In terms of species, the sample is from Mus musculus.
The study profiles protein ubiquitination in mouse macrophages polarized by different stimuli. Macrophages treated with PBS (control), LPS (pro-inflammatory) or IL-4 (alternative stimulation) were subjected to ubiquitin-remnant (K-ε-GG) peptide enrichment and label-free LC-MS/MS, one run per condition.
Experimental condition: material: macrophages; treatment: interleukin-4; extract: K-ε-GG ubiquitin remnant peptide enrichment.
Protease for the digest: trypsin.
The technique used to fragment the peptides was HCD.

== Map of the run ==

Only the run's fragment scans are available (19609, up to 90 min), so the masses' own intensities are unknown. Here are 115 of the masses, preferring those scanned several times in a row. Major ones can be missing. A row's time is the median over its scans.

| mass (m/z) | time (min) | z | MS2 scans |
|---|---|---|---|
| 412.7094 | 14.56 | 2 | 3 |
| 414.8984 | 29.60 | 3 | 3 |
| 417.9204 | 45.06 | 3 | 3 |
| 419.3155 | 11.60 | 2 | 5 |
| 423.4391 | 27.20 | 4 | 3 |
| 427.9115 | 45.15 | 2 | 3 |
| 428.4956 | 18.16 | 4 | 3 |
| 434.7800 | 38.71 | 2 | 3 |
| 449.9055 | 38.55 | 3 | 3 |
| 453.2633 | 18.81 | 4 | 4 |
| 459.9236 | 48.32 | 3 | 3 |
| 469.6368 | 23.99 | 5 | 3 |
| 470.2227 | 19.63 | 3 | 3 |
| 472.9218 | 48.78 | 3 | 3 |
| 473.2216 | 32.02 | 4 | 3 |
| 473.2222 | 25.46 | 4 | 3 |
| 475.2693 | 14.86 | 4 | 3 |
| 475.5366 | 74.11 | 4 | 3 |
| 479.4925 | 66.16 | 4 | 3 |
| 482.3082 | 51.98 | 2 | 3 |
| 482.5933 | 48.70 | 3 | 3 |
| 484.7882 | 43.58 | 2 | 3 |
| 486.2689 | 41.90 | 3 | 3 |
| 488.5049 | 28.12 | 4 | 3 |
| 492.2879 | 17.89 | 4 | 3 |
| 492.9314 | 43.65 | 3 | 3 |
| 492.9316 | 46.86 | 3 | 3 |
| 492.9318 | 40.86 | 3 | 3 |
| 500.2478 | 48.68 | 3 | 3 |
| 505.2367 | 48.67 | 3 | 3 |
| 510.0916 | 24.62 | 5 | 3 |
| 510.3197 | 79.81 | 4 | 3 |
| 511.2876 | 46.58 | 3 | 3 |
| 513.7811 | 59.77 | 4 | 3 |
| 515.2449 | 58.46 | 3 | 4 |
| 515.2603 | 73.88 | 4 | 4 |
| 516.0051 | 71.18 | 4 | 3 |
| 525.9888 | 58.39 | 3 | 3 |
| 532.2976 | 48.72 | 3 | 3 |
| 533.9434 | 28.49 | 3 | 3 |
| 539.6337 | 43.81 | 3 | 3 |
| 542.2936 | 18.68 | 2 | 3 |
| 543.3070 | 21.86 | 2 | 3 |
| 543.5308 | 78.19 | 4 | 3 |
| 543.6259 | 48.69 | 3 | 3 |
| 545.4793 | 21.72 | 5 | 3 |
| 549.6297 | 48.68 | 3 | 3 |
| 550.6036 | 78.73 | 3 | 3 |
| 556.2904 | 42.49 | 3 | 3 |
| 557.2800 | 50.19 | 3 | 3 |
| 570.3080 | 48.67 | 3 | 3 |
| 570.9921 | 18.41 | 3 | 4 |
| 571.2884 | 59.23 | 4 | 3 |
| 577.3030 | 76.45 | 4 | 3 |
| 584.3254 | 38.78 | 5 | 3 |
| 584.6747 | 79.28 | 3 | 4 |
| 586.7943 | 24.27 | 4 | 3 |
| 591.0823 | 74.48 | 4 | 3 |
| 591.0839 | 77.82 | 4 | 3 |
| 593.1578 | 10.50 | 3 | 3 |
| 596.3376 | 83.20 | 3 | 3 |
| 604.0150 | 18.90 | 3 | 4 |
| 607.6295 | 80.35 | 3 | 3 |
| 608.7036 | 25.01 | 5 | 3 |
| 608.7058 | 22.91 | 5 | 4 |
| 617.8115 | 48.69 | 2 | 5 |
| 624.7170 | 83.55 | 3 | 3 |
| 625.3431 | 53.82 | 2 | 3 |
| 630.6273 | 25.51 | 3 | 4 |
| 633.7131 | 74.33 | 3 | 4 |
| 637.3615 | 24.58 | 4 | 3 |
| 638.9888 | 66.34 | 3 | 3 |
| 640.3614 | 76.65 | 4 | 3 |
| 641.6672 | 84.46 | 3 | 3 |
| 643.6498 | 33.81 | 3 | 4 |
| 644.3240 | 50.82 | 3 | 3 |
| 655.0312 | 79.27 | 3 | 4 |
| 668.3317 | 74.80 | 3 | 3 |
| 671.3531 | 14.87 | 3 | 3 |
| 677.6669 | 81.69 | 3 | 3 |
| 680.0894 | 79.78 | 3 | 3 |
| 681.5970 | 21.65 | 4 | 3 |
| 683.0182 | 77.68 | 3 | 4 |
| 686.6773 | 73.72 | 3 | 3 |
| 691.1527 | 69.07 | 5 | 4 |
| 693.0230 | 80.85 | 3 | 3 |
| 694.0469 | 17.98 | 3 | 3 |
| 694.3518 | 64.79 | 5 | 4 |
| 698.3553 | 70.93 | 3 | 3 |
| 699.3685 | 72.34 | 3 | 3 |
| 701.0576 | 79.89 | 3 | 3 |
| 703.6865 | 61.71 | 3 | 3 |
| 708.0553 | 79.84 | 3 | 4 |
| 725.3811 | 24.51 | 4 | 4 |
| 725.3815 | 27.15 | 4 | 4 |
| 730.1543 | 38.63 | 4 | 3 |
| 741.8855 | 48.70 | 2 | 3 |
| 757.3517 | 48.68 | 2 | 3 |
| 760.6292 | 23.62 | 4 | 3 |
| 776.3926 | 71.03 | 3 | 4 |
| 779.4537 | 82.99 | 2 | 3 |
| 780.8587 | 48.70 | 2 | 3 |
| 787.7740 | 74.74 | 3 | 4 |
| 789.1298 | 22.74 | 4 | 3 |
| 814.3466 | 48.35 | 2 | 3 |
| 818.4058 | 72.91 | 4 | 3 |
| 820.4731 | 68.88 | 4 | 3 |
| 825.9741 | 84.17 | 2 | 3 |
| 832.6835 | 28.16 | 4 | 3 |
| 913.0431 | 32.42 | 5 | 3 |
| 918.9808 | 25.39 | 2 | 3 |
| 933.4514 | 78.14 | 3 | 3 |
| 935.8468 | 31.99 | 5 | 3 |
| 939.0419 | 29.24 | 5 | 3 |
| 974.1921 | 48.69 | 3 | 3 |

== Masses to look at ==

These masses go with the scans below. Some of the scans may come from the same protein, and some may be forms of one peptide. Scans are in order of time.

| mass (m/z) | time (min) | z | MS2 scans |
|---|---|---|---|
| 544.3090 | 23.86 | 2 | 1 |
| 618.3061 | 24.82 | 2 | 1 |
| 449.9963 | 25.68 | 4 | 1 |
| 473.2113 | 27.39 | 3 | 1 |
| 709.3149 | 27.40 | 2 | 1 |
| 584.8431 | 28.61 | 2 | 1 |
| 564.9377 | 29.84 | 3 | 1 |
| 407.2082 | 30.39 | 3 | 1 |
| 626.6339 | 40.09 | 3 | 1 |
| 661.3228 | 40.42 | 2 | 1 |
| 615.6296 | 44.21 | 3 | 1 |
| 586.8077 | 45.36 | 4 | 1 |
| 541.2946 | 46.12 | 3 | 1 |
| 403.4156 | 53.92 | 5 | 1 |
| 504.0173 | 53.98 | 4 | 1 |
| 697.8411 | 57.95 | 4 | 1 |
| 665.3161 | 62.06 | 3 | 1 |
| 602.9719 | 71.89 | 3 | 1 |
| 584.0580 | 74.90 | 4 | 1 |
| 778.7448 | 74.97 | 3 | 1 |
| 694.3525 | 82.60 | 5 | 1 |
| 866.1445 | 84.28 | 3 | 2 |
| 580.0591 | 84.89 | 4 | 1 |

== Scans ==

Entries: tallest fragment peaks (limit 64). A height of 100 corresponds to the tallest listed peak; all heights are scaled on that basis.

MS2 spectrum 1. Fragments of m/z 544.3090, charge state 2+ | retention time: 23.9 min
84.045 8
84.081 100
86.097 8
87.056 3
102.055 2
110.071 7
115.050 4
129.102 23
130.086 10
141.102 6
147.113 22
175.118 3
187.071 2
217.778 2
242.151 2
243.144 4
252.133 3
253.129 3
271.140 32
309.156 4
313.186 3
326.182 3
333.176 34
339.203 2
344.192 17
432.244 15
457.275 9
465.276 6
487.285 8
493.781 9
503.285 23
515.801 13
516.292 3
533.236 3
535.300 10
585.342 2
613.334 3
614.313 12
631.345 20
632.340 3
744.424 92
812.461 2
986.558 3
Putative peptide: TK[+114.0429]LQAVGEK (99%)
Source protein: Phosphoinositide 3-kinase regulatory subunit 5 (Pik3r5, Q5SW28)
Matched peaks: 147.113 = y1, 333.176 = y3, 432.244 = y4, 503.285 = y5, 631.345 = y6, 744.424 = y7, 986.558 = y8, 493.781 = y8^2, 344.192 = b2, 457.275 = b3, 585.342 = b4, 812.461 = b7, 129.102 = y1-H2O, 130.086 = y1-NH3, 613.334 = y6-H2O, 614.313 = y6-NH3, 326.182 = b2-H2O, 535.300 = prec-H2O^2, 187.071 = GE internal, 242.151 = LQ internal, 313.186 = LQA internal, 84.045 = Imm-E-H2O, 84.081 = Imm-K-NH3, 86.097 = Imm-L/I, 102.055 = Imm-E

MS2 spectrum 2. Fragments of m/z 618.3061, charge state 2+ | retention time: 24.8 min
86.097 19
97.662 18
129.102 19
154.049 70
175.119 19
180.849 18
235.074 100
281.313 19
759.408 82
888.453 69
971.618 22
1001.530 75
Putative peptide: SM[+15.9949]IEQDVK[+114.0429]R (99%)
Source protein: TBC1 domain family member 5 (Tbc1d5, Q80XQ2)
Matched peaks: 175.119 = y1, 759.408 = y5, 888.453 = y6, 1001.530 = y7, 235.074 = b2, 86.097 = Imm-L/I

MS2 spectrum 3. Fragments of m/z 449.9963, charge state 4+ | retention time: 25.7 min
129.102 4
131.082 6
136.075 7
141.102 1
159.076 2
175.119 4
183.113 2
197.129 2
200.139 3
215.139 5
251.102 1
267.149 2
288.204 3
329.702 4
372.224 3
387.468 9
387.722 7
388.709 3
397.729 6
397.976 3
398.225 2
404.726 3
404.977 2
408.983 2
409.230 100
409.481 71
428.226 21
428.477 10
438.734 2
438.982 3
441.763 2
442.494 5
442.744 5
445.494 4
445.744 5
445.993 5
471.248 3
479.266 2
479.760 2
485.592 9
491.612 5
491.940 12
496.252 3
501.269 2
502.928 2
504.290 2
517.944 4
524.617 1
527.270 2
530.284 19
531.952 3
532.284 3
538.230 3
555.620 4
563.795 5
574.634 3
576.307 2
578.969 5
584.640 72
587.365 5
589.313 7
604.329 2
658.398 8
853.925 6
Putative peptide: not identified

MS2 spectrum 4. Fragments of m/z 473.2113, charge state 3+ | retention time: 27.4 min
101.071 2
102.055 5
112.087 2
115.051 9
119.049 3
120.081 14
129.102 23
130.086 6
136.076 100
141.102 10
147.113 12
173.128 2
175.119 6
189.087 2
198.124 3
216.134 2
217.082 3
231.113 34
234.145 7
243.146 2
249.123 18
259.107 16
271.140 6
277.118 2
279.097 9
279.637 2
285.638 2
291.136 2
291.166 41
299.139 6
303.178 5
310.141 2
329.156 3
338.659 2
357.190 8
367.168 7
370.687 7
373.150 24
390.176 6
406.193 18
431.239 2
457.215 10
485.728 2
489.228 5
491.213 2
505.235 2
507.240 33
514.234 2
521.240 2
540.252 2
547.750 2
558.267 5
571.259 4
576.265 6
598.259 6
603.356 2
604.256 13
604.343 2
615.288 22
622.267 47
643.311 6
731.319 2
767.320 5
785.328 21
Putative peptide: EFNK[+114.0429]YDTDGSK (99%)
Source protein: Actin-related protein 3 (Actr3, Q99JY9)
Matched peaks: 147.113 = y1, 234.145 = y2, 291.166 = y3, 406.193 = y4, 507.240 = y5, 622.267 = y6, 785.328 = y7, 514.234 = y8^2, 571.259 = y9^2, 277.118 = b2, 129.102 = y1-H2O, 130.086 = y1-NH3, 216.134 = y2-H2O, 489.228 = y5-H2O, 604.256 = y6-H2O, 767.320 = y7-H2O, 505.235 = y8-H2O^2, 259.107 = b2-H2O, 373.150 = b3-H2O, 615.288 = b4-H2O, 102.055 = a1, 249.123 = a2, 189.087 = DT-CO internal, 217.082 = DT internal, 279.097 = YD internal, 357.190 = NK[+114.0429] internal, 120.081 = Imm-F, 136.076 = Imm-Y

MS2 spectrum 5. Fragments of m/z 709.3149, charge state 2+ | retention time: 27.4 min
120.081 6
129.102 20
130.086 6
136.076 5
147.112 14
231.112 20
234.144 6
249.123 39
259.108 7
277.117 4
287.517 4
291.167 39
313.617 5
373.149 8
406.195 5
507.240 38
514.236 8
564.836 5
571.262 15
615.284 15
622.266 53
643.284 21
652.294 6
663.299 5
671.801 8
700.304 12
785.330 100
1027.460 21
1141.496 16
Same neutral mass as scan 4, at another charge and at about the same time. Shared peaks include scan 4's y2, y3, y4, y5, y6, y7, y8^2 and y9^2.
Putative peptide: EFNK[+114.0429]YDTDGSK (99%)
Source protein: Actin-related protein 3 (Actr3, Q99JY9)
Matched peaks: 147.112 = y1, 234.144 = y2, 291.167 = y3, 406.195 = y4, 507.240 = y5, 622.266 = y6, 785.330 = y7, 1027.460 = y8, 514.236 = y8^2, 1141.496 = y9, 571.262 = y9^2, 277.117 = b2, 129.102 = y1-H2O, 130.086 = y1-NH3, 259.108 = b2-H2O, 373.149 = b3-H2O, 615.284 = b4-H2O, 249.123 = a2, 700.304 = prec-H2O^2, 120.081 = Imm-F, 136.076 = Imm-Y

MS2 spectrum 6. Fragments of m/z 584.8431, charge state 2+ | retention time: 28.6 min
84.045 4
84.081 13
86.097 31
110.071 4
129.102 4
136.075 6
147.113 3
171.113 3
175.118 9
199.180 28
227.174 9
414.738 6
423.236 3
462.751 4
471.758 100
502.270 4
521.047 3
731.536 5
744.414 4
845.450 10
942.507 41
Putative peptide: LLPTK[+114.0429]NNVR (99%)
Source protein: Nucleolar protein 6 (Nol6, Q8R5K4)
Matched peaks: 175.118 = y1, 502.270 = y4, 744.414 = y5, 845.450 = y6, 423.236 = y6^2, 942.507 = y7, 471.758 = y7^2, 227.174 = b2, 462.751 = y7-H2O^2, 199.180 = a2, 86.097 = Imm-L/I

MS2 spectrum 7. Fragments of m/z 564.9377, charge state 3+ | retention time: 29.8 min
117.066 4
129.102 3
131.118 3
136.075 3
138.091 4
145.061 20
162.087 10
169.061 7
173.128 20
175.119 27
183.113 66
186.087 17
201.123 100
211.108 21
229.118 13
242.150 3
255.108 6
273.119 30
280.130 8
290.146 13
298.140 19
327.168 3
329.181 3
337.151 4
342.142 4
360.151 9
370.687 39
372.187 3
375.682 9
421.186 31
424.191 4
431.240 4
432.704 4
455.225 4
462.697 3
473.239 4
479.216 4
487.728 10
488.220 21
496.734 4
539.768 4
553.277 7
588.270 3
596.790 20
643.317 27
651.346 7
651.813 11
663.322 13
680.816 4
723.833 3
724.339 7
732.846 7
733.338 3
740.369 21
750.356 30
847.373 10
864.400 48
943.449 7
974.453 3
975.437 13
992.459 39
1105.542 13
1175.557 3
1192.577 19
Putative peptide: EVSGQSLQNSK[+114.0429]MDR (99%)
Source protein: Sharpin (Sharpin, Q91WA6)
Matched peaks: 175.119 = y1, 290.146 = y2, 421.186 = y3, 663.322 = y4, 750.356 = y5, 375.682 = y5^2, 864.400 = y6, 432.704 = y6^2, 992.459 = y7, 496.734 = y7^2, 1105.542 = y8, 553.277 = y8^2, 1192.577 = y9, 596.790 = y9^2, 732.846 = y12^2, 229.118 = b2, 943.449 = b9, 273.119 = y2-NH3, 847.373 = y6-NH3, 424.191 = y6-NH3^2, 974.453 = y7-H2O, 975.437 = y7-NH3, 487.728 = y7-H2O^2, 488.220 = y7-NH3^2, 1175.557 = y9-NH3, 651.813 = y10-H2O^2, 680.816 = y11-NH3^2, 724.339 = y12-NH3^2, 211.108 = b2-H2O, 298.140 = b3-H2O, 201.123 = a2, 117.066 = SG-CO internal, 145.061 = SG internal, 186.087 = GQ internal, 242.150 = LQ internal, 329.181 = QSL internal, 360.151 = SGQS internal, 372.187 = VSGQ internal

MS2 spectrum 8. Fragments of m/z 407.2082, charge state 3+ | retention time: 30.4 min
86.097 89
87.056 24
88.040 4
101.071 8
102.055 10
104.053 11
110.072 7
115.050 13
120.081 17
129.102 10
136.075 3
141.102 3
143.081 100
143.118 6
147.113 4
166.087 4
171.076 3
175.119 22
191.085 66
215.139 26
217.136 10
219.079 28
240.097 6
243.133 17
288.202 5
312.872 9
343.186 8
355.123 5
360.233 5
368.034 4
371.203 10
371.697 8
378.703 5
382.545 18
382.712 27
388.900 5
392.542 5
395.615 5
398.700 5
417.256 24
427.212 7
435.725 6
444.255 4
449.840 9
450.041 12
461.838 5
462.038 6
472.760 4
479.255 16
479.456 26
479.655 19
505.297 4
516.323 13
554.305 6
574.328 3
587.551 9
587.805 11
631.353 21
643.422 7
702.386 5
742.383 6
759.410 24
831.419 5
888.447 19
Relative to scan 2, the neutral mass is about 15.99 Da lighter. Recurring here: scan 2's y1, y5 and y6. Moved by the same mass: scan 2's b2 to 219.079.
Putative peptide: SMIEQDVK[+114.0429]R (99%)
Source protein: TBC1 domain family member 5 (Tbc1d5, Q80XQ2)
Matched peaks: 175.119 = y1, 417.256 = y2, 516.323 = y3, 631.353 = y4, 759.410 = y5, 888.447 = y6, 219.079 = b2, 742.383 = y5-NH3, 371.203 = y5-H2O^2, 371.697 = y5-NH3^2, 435.725 = y6-H2O^2, 191.085 = a2, 86.097 = Imm-L/I, 88.040 = Imm-D, 101.071 = Imm-Q, 102.055 = Imm-E, 104.053 = Imm-M

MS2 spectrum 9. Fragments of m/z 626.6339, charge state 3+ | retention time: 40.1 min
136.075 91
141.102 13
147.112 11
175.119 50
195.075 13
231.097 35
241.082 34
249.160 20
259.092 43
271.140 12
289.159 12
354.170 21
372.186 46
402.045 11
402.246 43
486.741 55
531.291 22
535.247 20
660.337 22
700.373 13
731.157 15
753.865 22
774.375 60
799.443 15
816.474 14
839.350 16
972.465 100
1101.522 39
Putative peptide: EELYK[+114.0429]EPTNEELNR (99%)
Source protein: Nucleolar protein 6 (Nol6, Q8R5K4)
Matched peaks: 175.119 = y1, 289.159 = y2, 402.246 = y3, 531.291 = y4, 660.337 = y5, 774.375 = y6, 972.465 = y8, 486.741 = y8^2, 1101.522 = y9, 753.865 = y11^2, 259.092 = b2, 535.247 = b4, 241.082 = b2-H2O, 354.170 = b3-H2O, 231.097 = a2, 372.186 = K[+114.0429]E internal, 136.075 = Imm-Y

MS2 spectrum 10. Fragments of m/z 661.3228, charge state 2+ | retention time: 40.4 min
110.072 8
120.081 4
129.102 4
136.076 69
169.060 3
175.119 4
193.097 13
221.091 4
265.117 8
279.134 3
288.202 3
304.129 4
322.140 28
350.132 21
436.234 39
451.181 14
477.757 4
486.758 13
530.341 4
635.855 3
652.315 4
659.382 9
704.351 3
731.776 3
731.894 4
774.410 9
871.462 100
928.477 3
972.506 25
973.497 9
Putative peptide: [+42.0106]-SGYTPDEK[+114.0429]LR (99%)
Source protein: NADH dehydrogenase [ubiquinone] 1 beta subcomplex subunit 6 (Ndufb6, Q3UIU2)
Matched peaks: 175.119 = y1, 288.202 = y2, 530.341 = y3, 659.382 = y4, 774.410 = y5, 871.462 = y6, 436.234 = y6^2, 972.506 = y7, 486.758 = y7^2, 350.132 = b3, 451.181 = b4, 477.757 = y7-H2O^2, 169.060 = b2-H2O, 322.140 = a3, 652.315 = prec-H2O^2, 193.097 = GY-CO internal, 221.091 = GY internal, 265.117 = YT internal, 136.076 = Imm-Y

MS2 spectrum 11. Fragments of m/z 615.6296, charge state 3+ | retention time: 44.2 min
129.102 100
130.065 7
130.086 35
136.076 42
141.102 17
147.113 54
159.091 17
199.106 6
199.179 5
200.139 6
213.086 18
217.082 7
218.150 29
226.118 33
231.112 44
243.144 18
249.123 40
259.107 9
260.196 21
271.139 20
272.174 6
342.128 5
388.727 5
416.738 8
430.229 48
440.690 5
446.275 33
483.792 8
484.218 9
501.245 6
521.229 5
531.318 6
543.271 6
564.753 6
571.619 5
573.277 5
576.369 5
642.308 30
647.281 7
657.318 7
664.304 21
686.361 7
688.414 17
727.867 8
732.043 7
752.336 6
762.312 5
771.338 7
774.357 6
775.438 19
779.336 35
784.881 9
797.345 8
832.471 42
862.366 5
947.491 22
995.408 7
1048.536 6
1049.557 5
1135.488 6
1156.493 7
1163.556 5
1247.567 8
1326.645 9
Compared with scan 5, the neutral mass is about 427.25 Da heavier. The peaks in common include that scan's y1. Moved by the same mass, divided by the ion's charge: scan 5's y8^2 to 727.867 (y11^2 here), y9^2 to 784.881 (y12^2 here).
Putative peptide: EFNKYDTDGSK[+114.0429]WIK (99%)
Source protein: Actin-related protein 3 (Actr3, Q99JY9)
Matched peaks: 147.113 = y1, 260.196 = y2, 446.275 = y3, 688.414 = y4, 775.438 = y5, 832.471 = y6, 416.738 = y6^2, 947.491 = y7, 1048.536 = y8, 1163.556 = y9, 1326.645 = y10, 727.867 = y11^2, 784.881 = y12^2, 797.345 = b6, 129.102 = y1-H2O, 130.086 = y1-NH3, 573.277 = y9-H2O^2, 259.107 = b2-H2O, 501.245 = b4-H2O, 664.304 = b5-H2O, 779.336 = b6-H2O, 440.690 = b7-H2O^2, 995.408 = b8-H2O, 249.123 = a2, 217.082 = DT internal, 243.144 = NK internal, 136.076 = Imm-Y, 159.091 = Imm-W

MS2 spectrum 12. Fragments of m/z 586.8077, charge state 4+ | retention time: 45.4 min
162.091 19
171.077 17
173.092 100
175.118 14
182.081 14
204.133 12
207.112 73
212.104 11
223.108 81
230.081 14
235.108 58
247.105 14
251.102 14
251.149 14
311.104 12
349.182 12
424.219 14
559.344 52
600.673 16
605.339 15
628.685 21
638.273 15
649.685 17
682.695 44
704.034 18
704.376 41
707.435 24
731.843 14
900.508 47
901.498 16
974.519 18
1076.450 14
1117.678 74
Putative peptide: FSYM[+15.9949]SGC[+57.0215]HLKPSLLLRPHGK (90%)
Source protein: Nucleolar protein 6 (Nol6, Q8R5K4)
Matched peaks: 204.133 = y2, 707.435 = y6, 1117.678 = y10, 559.344 = y10^2, 900.508 = y16^2, 600.673 = y16^3, 649.685 = y17^3, 704.034 = y18^3, 235.108 = b2, 207.112 = a2, 223.108 = SY-CO internal, 251.102 = SY internal, 251.149 = HL internal, 311.104 = YM[+15.9949] internal

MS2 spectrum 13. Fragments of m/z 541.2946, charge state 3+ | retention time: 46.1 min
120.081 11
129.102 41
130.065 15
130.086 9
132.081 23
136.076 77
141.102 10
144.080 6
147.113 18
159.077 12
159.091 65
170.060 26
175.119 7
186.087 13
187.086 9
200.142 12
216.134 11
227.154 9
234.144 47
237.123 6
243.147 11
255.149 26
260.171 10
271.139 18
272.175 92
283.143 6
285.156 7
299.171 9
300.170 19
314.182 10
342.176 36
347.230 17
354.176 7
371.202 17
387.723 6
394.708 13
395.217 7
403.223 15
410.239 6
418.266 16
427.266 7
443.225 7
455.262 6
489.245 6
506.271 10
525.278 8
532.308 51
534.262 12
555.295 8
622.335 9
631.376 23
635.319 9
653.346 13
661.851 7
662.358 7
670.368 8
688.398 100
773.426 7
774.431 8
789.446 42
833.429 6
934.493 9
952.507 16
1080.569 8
Putative peptide: WIK[+114.0429]QYTGVNAISK (99%)
Source protein: Actin-related protein 3 (Actr3, Q99JY9)
Matched peaks: 147.113 = y1, 234.144 = y2, 347.230 = y3, 418.266 = y4, 532.308 = y5, 631.376 = y6, 688.398 = y7, 789.446 = y8, 952.507 = y9, 1080.569 = y10, 661.851 = y11^2, 300.170 = b2, 670.368 = b4, 833.429 = b5, 129.102 = y1-H2O, 130.086 = y1-NH3, 216.134 = y2-H2O, 525.278 = b3-NH3, 653.346 = b4-NH3, 272.175 = a2, 159.077 = TG internal, 186.087 = NA internal, 271.139 = GVN internal, 285.156 = VNA internal, 299.171 = NAI internal, 342.176 = GVNA internal, 371.202 = K[+114.0429]Q internal, 534.262 = K[+114.0429]QY internal, 136.076 = Imm-Y, 159.091 = Imm-W, 662.358 = y11^2 13C

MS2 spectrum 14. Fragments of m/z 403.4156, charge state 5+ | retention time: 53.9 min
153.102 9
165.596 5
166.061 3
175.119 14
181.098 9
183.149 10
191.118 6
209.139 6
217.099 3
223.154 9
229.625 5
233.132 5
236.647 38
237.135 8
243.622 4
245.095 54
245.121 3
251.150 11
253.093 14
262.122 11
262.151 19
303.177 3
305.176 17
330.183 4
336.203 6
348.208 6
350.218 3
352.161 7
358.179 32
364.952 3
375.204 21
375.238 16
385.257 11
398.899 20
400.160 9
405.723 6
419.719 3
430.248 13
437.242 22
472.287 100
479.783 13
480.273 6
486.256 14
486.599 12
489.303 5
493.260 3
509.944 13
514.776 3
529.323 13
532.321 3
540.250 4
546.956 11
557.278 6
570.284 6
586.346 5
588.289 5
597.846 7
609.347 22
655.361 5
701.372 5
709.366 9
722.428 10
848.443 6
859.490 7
Putative peptide: PM[+15.9949]IQAFDHVVHLHPLSR (95%)
Source protein: Nucleolar protein 6 (Nol6, Q8R5K4)
Matched peaks: 175.119 = y1, 262.151 = y2, 375.238 = y3, 472.287 = y4, 236.647 = y4^2, 609.347 = y5, 305.176 = y5^2, 722.428 = y6, 859.490 = y7, 430.248 = y7^2, 479.783 = y8^2, 597.846 = y10^2, 398.899 = y10^3, 655.361 = y11^2, 437.242 = y11^3, 509.944 = y13^3, 245.095 = b2, 358.179 = b3, 557.278 = b5, 245.121 = y2-NH3, 181.098 = b2-CH4SO, 540.250 = b5-NH3, 217.099 = a2, 330.183 = a3, 209.139 = HV-CO internal, 223.154 = HL-CO internal, 237.135 = HV internal, 251.150 = HL internal, 253.093 = DH internal, 336.203 = HVV internal, 350.218 = VHL internal, 352.161 = DHV internal, 400.160 = FDH internal

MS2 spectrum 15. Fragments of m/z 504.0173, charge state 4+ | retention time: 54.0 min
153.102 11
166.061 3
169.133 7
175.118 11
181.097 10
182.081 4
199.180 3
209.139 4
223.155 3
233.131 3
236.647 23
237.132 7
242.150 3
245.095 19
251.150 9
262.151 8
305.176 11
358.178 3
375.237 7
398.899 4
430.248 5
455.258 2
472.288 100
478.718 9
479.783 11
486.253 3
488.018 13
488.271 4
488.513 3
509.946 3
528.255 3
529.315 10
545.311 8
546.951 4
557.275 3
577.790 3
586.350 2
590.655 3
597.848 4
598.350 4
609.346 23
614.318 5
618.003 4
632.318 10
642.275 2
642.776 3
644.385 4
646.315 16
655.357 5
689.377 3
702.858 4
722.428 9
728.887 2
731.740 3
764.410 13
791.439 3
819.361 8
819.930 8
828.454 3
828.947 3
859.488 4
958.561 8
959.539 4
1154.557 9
The same neutral mass as scan 14, at another charge and at about the same time. The peaks in common include scan 14's y6, y7, y7^2, y8^2, y10^2, y10^3, y11^2 and y13^3.
Putative peptide: PM[+15.9949]IQAFDHVVHLHPLSR (95%)
Source protein: Nucleolar protein 6 (Nol6, Q8R5K4)
Matched peaks: 175.118 = y1, 262.151 = y2, 375.237 = y3, 472.288 = y4, 236.647 = y4^2, 609.346 = y5, 305.176 = y5^2, 722.428 = y6, 859.488 = y7, 430.248 = y7^2, 958.561 = y8, 479.783 = y8^2, 529.315 = y9^2, 597.848 = y10^2, 398.899 = y10^3, 655.357 = y11^2, 728.887 = y12^2, 764.410 = y13^2, 509.946 = y13^3, 828.454 = y14^2, 245.095 = b2, 358.178 = b3, 557.275 = b5, 819.361 = b7, 478.718 = b8^2, 528.255 = b9^2, 1154.557 = b10, 577.790 = b10^2, 646.315 = b11^2, 702.858 = b12^2, 546.951 = b14^3, 455.258 = y4-NH3, 181.097 = b2-CH4SO, 488.018 = prec-CH4SO^4, 209.139 = HV-CO internal, 223.155 = HL-CO internal, 237.132 = HV internal, 242.150 = IQ internal, 251.150 = HL internal, 488.271 = prec-CH4SO^4 13C, 598.350 = y10^2 13C

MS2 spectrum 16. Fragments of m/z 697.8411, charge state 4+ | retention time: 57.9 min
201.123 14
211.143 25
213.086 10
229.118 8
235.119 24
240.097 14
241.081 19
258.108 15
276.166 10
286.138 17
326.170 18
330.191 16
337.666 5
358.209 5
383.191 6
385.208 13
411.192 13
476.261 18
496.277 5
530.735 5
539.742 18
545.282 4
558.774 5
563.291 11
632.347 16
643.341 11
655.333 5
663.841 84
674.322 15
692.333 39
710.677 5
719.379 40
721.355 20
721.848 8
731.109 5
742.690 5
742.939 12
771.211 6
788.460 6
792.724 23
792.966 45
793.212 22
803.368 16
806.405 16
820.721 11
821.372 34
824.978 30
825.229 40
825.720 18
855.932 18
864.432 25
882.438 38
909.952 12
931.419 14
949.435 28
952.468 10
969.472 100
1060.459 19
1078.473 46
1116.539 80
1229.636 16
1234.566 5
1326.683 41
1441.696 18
Putative peptide: HPLQSEEQEVGIDPLFSYSNK[+114.0429]TR (99%)
Source protein: TBC1 domain family member 5 (Tbc1d5, Q80XQ2)
Matched peaks: 276.166 = y2, 632.347 = y4, 719.379 = y5, 882.438 = y6, 969.472 = y7, 1116.539 = y8, 558.774 = y8^2, 1229.636 = y9, 1326.683 = y10, 663.841 = y10^2, 1441.696 = y11, 721.355 = y11^2, 806.405 = y13^2, 855.932 = y14^2, 742.690 = y18^3, 235.119 = b2, 476.261 = b4, 563.291 = b5, 692.333 = b6, 821.372 = b7, 411.192 = b7^2, 949.435 = b8, 1078.473 = b9, 539.742 = b9^2, 1234.566 = b11, 674.322 = b12^2, 864.432 = y6-H2O, 655.333 = y10-NH3^2, 330.191 = b3-H2O, 545.282 = b5-H2O, 337.666 = b6-H2O^2, 803.368 = b7-H2O, 931.419 = b8-H2O, 1060.459 = b9-H2O, 530.735 = b9-H2O^2, 201.123 = EV-CO internal, 211.143 = PL internal, 213.086 = DP internal, 229.118 = EV internal, 240.097 = EQ-H2O internal, 258.108 = EQ internal, 286.138 = EVG internal, 326.170 = IDP internal, 358.209 = PLF internal, 383.191 = GIDP internal, 385.208 = VGID internal

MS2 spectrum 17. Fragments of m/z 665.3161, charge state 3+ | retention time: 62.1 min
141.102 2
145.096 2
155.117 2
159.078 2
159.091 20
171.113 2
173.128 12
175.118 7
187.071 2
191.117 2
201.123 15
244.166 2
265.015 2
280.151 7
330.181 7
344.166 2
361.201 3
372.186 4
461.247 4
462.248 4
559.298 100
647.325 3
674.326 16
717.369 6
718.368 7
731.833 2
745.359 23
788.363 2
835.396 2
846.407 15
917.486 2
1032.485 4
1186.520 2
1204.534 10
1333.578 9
Putative peptide: LSFAK[+114.0429]EGDWTADPTWR (99%)
Source protein: Interleukin-21 receptor (Il21r, Q9JHX3)
Matched peaks: 175.118 = y1, 361.201 = y2, 462.248 = y3, 559.298 = y4, 280.151 = y4^2, 674.326 = y5, 745.359 = y6, 846.407 = y7, 1032.485 = y8, 1204.534 = y10, 1333.578 = y11, 788.363 = y12^2, 201.123 = b2, 344.166 = y2-NH3, 1186.520 = y10-H2O, 330.181 = b3-H2O, 173.128 = a2, 187.071 = EG internal, 372.186 = K[+114.0429]E internal, 461.247 = FAK[+114.0429] internal, 159.091 = Imm-W

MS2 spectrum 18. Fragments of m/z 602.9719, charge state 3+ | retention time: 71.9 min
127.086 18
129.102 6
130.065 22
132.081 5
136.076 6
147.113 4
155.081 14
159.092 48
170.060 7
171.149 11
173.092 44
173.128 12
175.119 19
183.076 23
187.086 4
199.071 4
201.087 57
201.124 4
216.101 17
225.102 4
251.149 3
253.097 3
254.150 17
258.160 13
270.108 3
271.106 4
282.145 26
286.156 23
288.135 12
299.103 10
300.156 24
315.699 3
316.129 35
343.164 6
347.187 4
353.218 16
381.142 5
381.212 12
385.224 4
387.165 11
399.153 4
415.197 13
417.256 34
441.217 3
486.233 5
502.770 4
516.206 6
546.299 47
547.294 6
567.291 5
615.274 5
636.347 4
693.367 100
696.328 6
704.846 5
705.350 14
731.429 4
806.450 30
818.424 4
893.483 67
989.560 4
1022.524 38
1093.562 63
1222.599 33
Putative peptide: EAVVWEAESLFEK[+114.0429]R (99%)
Source protein: Nucleolar protein 6 (Nol6, Q8R5K4)
Matched peaks: 175.119 = y1, 417.256 = y2, 546.299 = y3, 693.367 = y4, 347.187 = y4^2, 806.450 = y5, 893.483 = y6, 1022.524 = y7, 1093.562 = y8, 1222.599 = y9, 704.846 = y10^2, 201.087 = b2, 300.156 = b3, 183.076 = b2-H2O, 282.145 = b3-H2O, 381.212 = b4-H2O, 567.291 = b5-H2O, 696.328 = b6-H2O, 173.092 = a2, 173.128 = SL-CO internal, 201.124 = SL internal, 258.160 = VW-CO internal, 286.156 = VW internal, 288.135 = WE-CO internal, 316.129 = WE internal, 385.224 = VVW internal, 387.165 = WEA internal, 415.197 = VWE internal, 486.233 = VWEA internal, 516.206 = WEAE internal, 159.092 = Imm-W

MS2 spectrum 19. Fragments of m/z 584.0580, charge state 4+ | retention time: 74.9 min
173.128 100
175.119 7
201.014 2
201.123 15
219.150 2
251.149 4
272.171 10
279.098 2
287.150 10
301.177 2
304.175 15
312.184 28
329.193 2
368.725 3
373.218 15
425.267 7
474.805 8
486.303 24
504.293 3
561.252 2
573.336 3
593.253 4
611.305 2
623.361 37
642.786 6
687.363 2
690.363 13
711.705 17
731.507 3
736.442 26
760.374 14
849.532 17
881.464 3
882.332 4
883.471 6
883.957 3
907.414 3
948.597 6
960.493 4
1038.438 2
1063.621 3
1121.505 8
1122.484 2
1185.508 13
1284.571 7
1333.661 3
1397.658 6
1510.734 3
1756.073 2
Putative peptide: TVFRPPFDM[+15.9949]YDVLIHLTPR (99%)
Source protein: Nucleolar protein 6 (Nol6, Q8R5K4)
Matched peaks: 175.119 = y1, 272.171 = y2, 373.218 = y3, 486.303 = y4, 623.361 = y5, 312.184 = y5^2, 736.442 = y6, 368.725 = y6^2, 849.532 = y7, 425.267 = y7^2, 948.597 = y8, 474.805 = y8^2, 1063.621 = y9, 687.363 = y11^2, 711.705 = y17^3, 201.123 = b2, 504.293 = b4, 301.177 = b5^2, 960.493 = b8, 173.128 = a2, 251.149 = IH internal, 279.098 = YD internal, 304.175 = FR internal

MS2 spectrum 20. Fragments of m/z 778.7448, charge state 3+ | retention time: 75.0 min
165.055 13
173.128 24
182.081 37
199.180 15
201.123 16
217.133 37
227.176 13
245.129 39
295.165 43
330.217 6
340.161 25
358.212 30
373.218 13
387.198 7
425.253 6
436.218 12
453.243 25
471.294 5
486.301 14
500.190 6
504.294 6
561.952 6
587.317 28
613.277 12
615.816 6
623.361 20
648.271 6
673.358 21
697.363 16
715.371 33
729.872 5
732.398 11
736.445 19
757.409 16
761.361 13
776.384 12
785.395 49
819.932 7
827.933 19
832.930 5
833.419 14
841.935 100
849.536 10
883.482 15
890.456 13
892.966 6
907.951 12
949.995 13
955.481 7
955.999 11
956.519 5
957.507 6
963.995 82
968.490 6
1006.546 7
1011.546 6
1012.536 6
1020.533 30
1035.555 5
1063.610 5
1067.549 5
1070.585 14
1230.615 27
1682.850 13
Putative peptide: TVFRPPFDM[+15.9949]YDVLIHLTPR selected as M+1 (85%)
Source protein: Nucleolar protein 6 (Nol6, Q8R5K4)
Matched peaks: 373.218 = y3, 486.301 = y4, 623.361 = y5, 736.445 = y6, 849.536 = y7, 1063.610 = y9, 201.123 = b2, 504.294 = b4, 173.128 = a2

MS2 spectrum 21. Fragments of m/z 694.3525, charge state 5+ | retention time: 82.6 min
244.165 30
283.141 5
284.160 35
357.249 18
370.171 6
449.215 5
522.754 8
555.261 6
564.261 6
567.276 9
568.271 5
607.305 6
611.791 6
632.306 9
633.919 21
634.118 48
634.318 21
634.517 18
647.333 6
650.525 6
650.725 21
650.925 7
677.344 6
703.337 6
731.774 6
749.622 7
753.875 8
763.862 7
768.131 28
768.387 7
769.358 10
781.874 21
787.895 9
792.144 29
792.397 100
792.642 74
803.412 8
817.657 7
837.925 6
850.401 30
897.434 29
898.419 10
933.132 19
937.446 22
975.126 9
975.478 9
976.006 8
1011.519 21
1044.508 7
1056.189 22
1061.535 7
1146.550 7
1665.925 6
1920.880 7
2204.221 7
Putative peptide: LSTPGQSPHGTYTTLLLHAFQATFGAHC[+57.0215]DLPK selected as M+1 (90%)
Source protein: Phosphoinositide 3-kinase regulatory subunit 5 (Pik3r5, Q5SW28)
Matched peaks: 244.165 = y2, 357.249 = y3, 632.306 = y5, 769.358 = y6, 897.434 = y8, 449.215 = y8^2, 522.754 = y9^2, 781.874 = y14^2, 850.401 = y15^2, 567.276 = y15^3, 633.919 = y29^5, 768.387 = b8, 564.261 = y10-H2O^2, 1011.519 = y18-NH3^2, 1061.535 = y19-H2O^2, 284.160 = b3-H2O, 283.141 = PGQ internal, 370.171 = PGQS internal, 634.118 = y29^5 13C, 634.318 = y29^5 13C2, 634.517 = y29^5 13C3

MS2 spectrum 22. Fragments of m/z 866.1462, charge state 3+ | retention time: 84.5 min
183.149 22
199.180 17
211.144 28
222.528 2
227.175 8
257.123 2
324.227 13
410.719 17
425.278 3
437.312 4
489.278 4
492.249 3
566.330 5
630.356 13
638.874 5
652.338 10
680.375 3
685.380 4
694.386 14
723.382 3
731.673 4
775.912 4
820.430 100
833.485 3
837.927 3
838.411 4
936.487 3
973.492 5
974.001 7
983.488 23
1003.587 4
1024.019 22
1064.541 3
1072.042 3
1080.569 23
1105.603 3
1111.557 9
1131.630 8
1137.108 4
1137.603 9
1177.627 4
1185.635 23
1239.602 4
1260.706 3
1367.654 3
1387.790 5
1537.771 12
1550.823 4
Putative peptide: LLPLLTSALHGLQQQYPAYSGVAR (99%)
Source protein: Nucleolar protein 6 (Nol6, Q8R5K4)
Matched peaks: 489.278 = y5, 652.338 = y6, 723.382 = y7, 820.430 = y8, 410.719 = y8^2, 983.488 = y9, 492.249 = y9^2, 1111.557 = y10, 1239.602 = y11, 1367.654 = y12, 1537.771 = y14, 837.927 = y15^2, 973.492 = y18^2, 1024.019 = y19^2, 1080.569 = y20^2, 1137.108 = y21^2, 1185.635 = y22^2, 227.175 = b2, 324.227 = b3, 437.312 = b4, 1072.042 = y20-NH3^2, 199.180 = a2, 183.149 = LP-CO internal, 211.144 = LP internal, 257.123 = QQ internal, 425.278 = PLLT internal, 974.001 = y18^2 13C, 1137.603 = y21^2 13C

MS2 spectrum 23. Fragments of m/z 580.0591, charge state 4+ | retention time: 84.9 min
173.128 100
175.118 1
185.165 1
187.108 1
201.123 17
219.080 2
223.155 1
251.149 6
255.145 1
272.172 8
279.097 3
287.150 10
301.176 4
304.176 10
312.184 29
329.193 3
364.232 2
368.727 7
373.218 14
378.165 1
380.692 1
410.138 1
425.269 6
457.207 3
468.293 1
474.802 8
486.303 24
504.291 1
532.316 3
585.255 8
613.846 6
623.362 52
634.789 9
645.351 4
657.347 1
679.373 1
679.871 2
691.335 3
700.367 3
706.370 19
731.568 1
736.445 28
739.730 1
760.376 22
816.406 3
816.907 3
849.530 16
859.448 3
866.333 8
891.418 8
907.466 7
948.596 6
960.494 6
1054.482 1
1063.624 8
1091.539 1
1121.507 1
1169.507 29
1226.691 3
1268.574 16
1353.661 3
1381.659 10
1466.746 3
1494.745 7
Against scan 19, this peptide measures about 16.00 Da lighter. Recurring here: scan 19's y5^2, y6, y6^2, y7, y7^2, y8, y8^2 and y9. Shifted by that mass, divided by the ion's charge: that scan's y11^2 to 679.373, y17^3 to 706.370.
Putative peptide: TVFRPPFDMYDVLIHLTPR (99%)
Source protein: Nucleolar protein 6 (Nol6, Q8R5K4)
Matched peaks: 175.118 = y1, 272.172 = y2, 373.218 = y3, 486.303 = y4, 623.362 = y5, 312.184 = y5^2, 736.445 = y6, 368.727 = y6^2, 849.530 = y7, 425.269 = y7^2, 948.596 = y8, 474.802 = y8^2, 1063.624 = y9, 532.316 = y9^2, 1226.691 = y10, 613.846 = y10^2, 679.373 = y11^2, 907.466 = y15^2, 657.347 = y16^3, 706.370 = y17^3, 201.123 = b2, 504.291 = b4, 301.176 = b5^2, 960.494 = b8, 1091.539 = b9, 255.145 = y2-NH3, 468.293 = y4-H2O, 173.128 = a2, 223.155 = IH-CO internal, 251.149 = IH internal, 279.097 = YD internal, 304.176 = FR internal, 364.232 = LIH internal, 378.165 = YDV internal, 410.138 = DMY internal, 457.207 = PPFD internal

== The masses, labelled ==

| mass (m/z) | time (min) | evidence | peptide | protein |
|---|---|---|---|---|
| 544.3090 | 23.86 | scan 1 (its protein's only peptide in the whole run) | TK[+114.0429]LQAVGEK | Pik3r5 (rests on one peptide) |
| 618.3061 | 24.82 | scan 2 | SM[+15.9949]IEQDVK[+114.0429]R | Tbc1d5 |
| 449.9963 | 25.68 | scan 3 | not assigned | - |
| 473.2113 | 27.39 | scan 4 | EFNK[+114.0429]YDTDGSK | Actr3 |
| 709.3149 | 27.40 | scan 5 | EFNK[+114.0429]YDTDGSK | Actr3 |
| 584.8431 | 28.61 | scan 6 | LLPTK[+114.0429]NNVR | Nol6 |
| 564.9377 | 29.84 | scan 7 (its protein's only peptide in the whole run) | EVSGQSLQNSK[+114.0429]MDR | Sharpin (rests on one peptide) |
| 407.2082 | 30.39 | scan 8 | SMIEQDVK[+114.0429]R | Tbc1d5 |
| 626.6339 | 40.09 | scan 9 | EELYK[+114.0429]EPTNEELNR | Nol6 |
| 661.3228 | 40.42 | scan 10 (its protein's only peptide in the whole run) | [+42.0106]-SGYTPDEK[+114.0429]LR | Ndufb6 (rests on one peptide) |
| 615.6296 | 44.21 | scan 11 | EFNKYDTDGSK[+114.0429]WIK | Actr3 |
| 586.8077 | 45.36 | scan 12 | FSYM[+15.9949]SGC[+57.0215]HLKPSLLLRPHGK | Nol6 |
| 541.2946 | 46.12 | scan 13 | WIK[+114.0429]QYTGVNAISK | Actr3 |
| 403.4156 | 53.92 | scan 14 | PM[+15.9949]IQAFDHVVHLHPLSR | Nol6 |
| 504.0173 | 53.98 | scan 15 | PM[+15.9949]IQAFDHVVHLHPLSR | Nol6 |
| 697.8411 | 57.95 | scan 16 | HPLQSEEQEVGIDPLFSYSNK[+114.0429]TR | Tbc1d5 |
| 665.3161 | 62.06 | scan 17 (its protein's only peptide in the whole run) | LSFAK[+114.0429]EGDWTADPTWR | Il21r (rests on one peptide) |
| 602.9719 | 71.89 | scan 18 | EAVVWEAESLFEK[+114.0429]R | Nol6 |
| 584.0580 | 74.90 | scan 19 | TVFRPPFDM[+15.9949]YDVLIHLTPR | Nol6 |
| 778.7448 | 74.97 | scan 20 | TVFRPPFDM[+15.9949]YDVLIHLTPR selected as M+1 | Nol6 |
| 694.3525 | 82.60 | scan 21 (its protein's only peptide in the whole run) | LSTPGQSPHGTYTTLLLHAFQATFGAHC[+57.0215]DLPK selected as M+1 | Pik3r5 (rests on one peptide) |
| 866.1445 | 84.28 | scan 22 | LLPLLTSALHGLQQQYPAYSGVAR | Nol6 |
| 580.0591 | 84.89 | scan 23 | TVFRPPFDMYDVLIHLTPR | Nol6 |

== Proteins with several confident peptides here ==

- Scans 1 and 21: 2 peptides of Phosphoinositide 3-kinase regulatory subunit 5 (Pik3r5, Q5SW28). These scans cover residues 182-213 and 255-263 of its 871 residues.
- Scans 2, 8 and 16: 2 peptides of TBC1 domain family member 5 (Tbc1d5, Q80XQ2). These scans cover residues 10-32 and 161-169 of its 815 residues.
- Scans 4, 5, 11 and 13: 3 peptides of Actin-related protein 3 (Actr3, Q99JY9). These scans cover residues 241-264 of its 418 residues.
- Scans 6, 9, 12, 14, 15, 18, 19, 20, 22 and 23: 7 peptides of Nucleolar protein 6 (Nol6, Q8R5K4). These scans cover residues 67-80, 234-253, 276-284, 471-487, 605-618, 839-862 and 1005-1023 of its 1152 residues.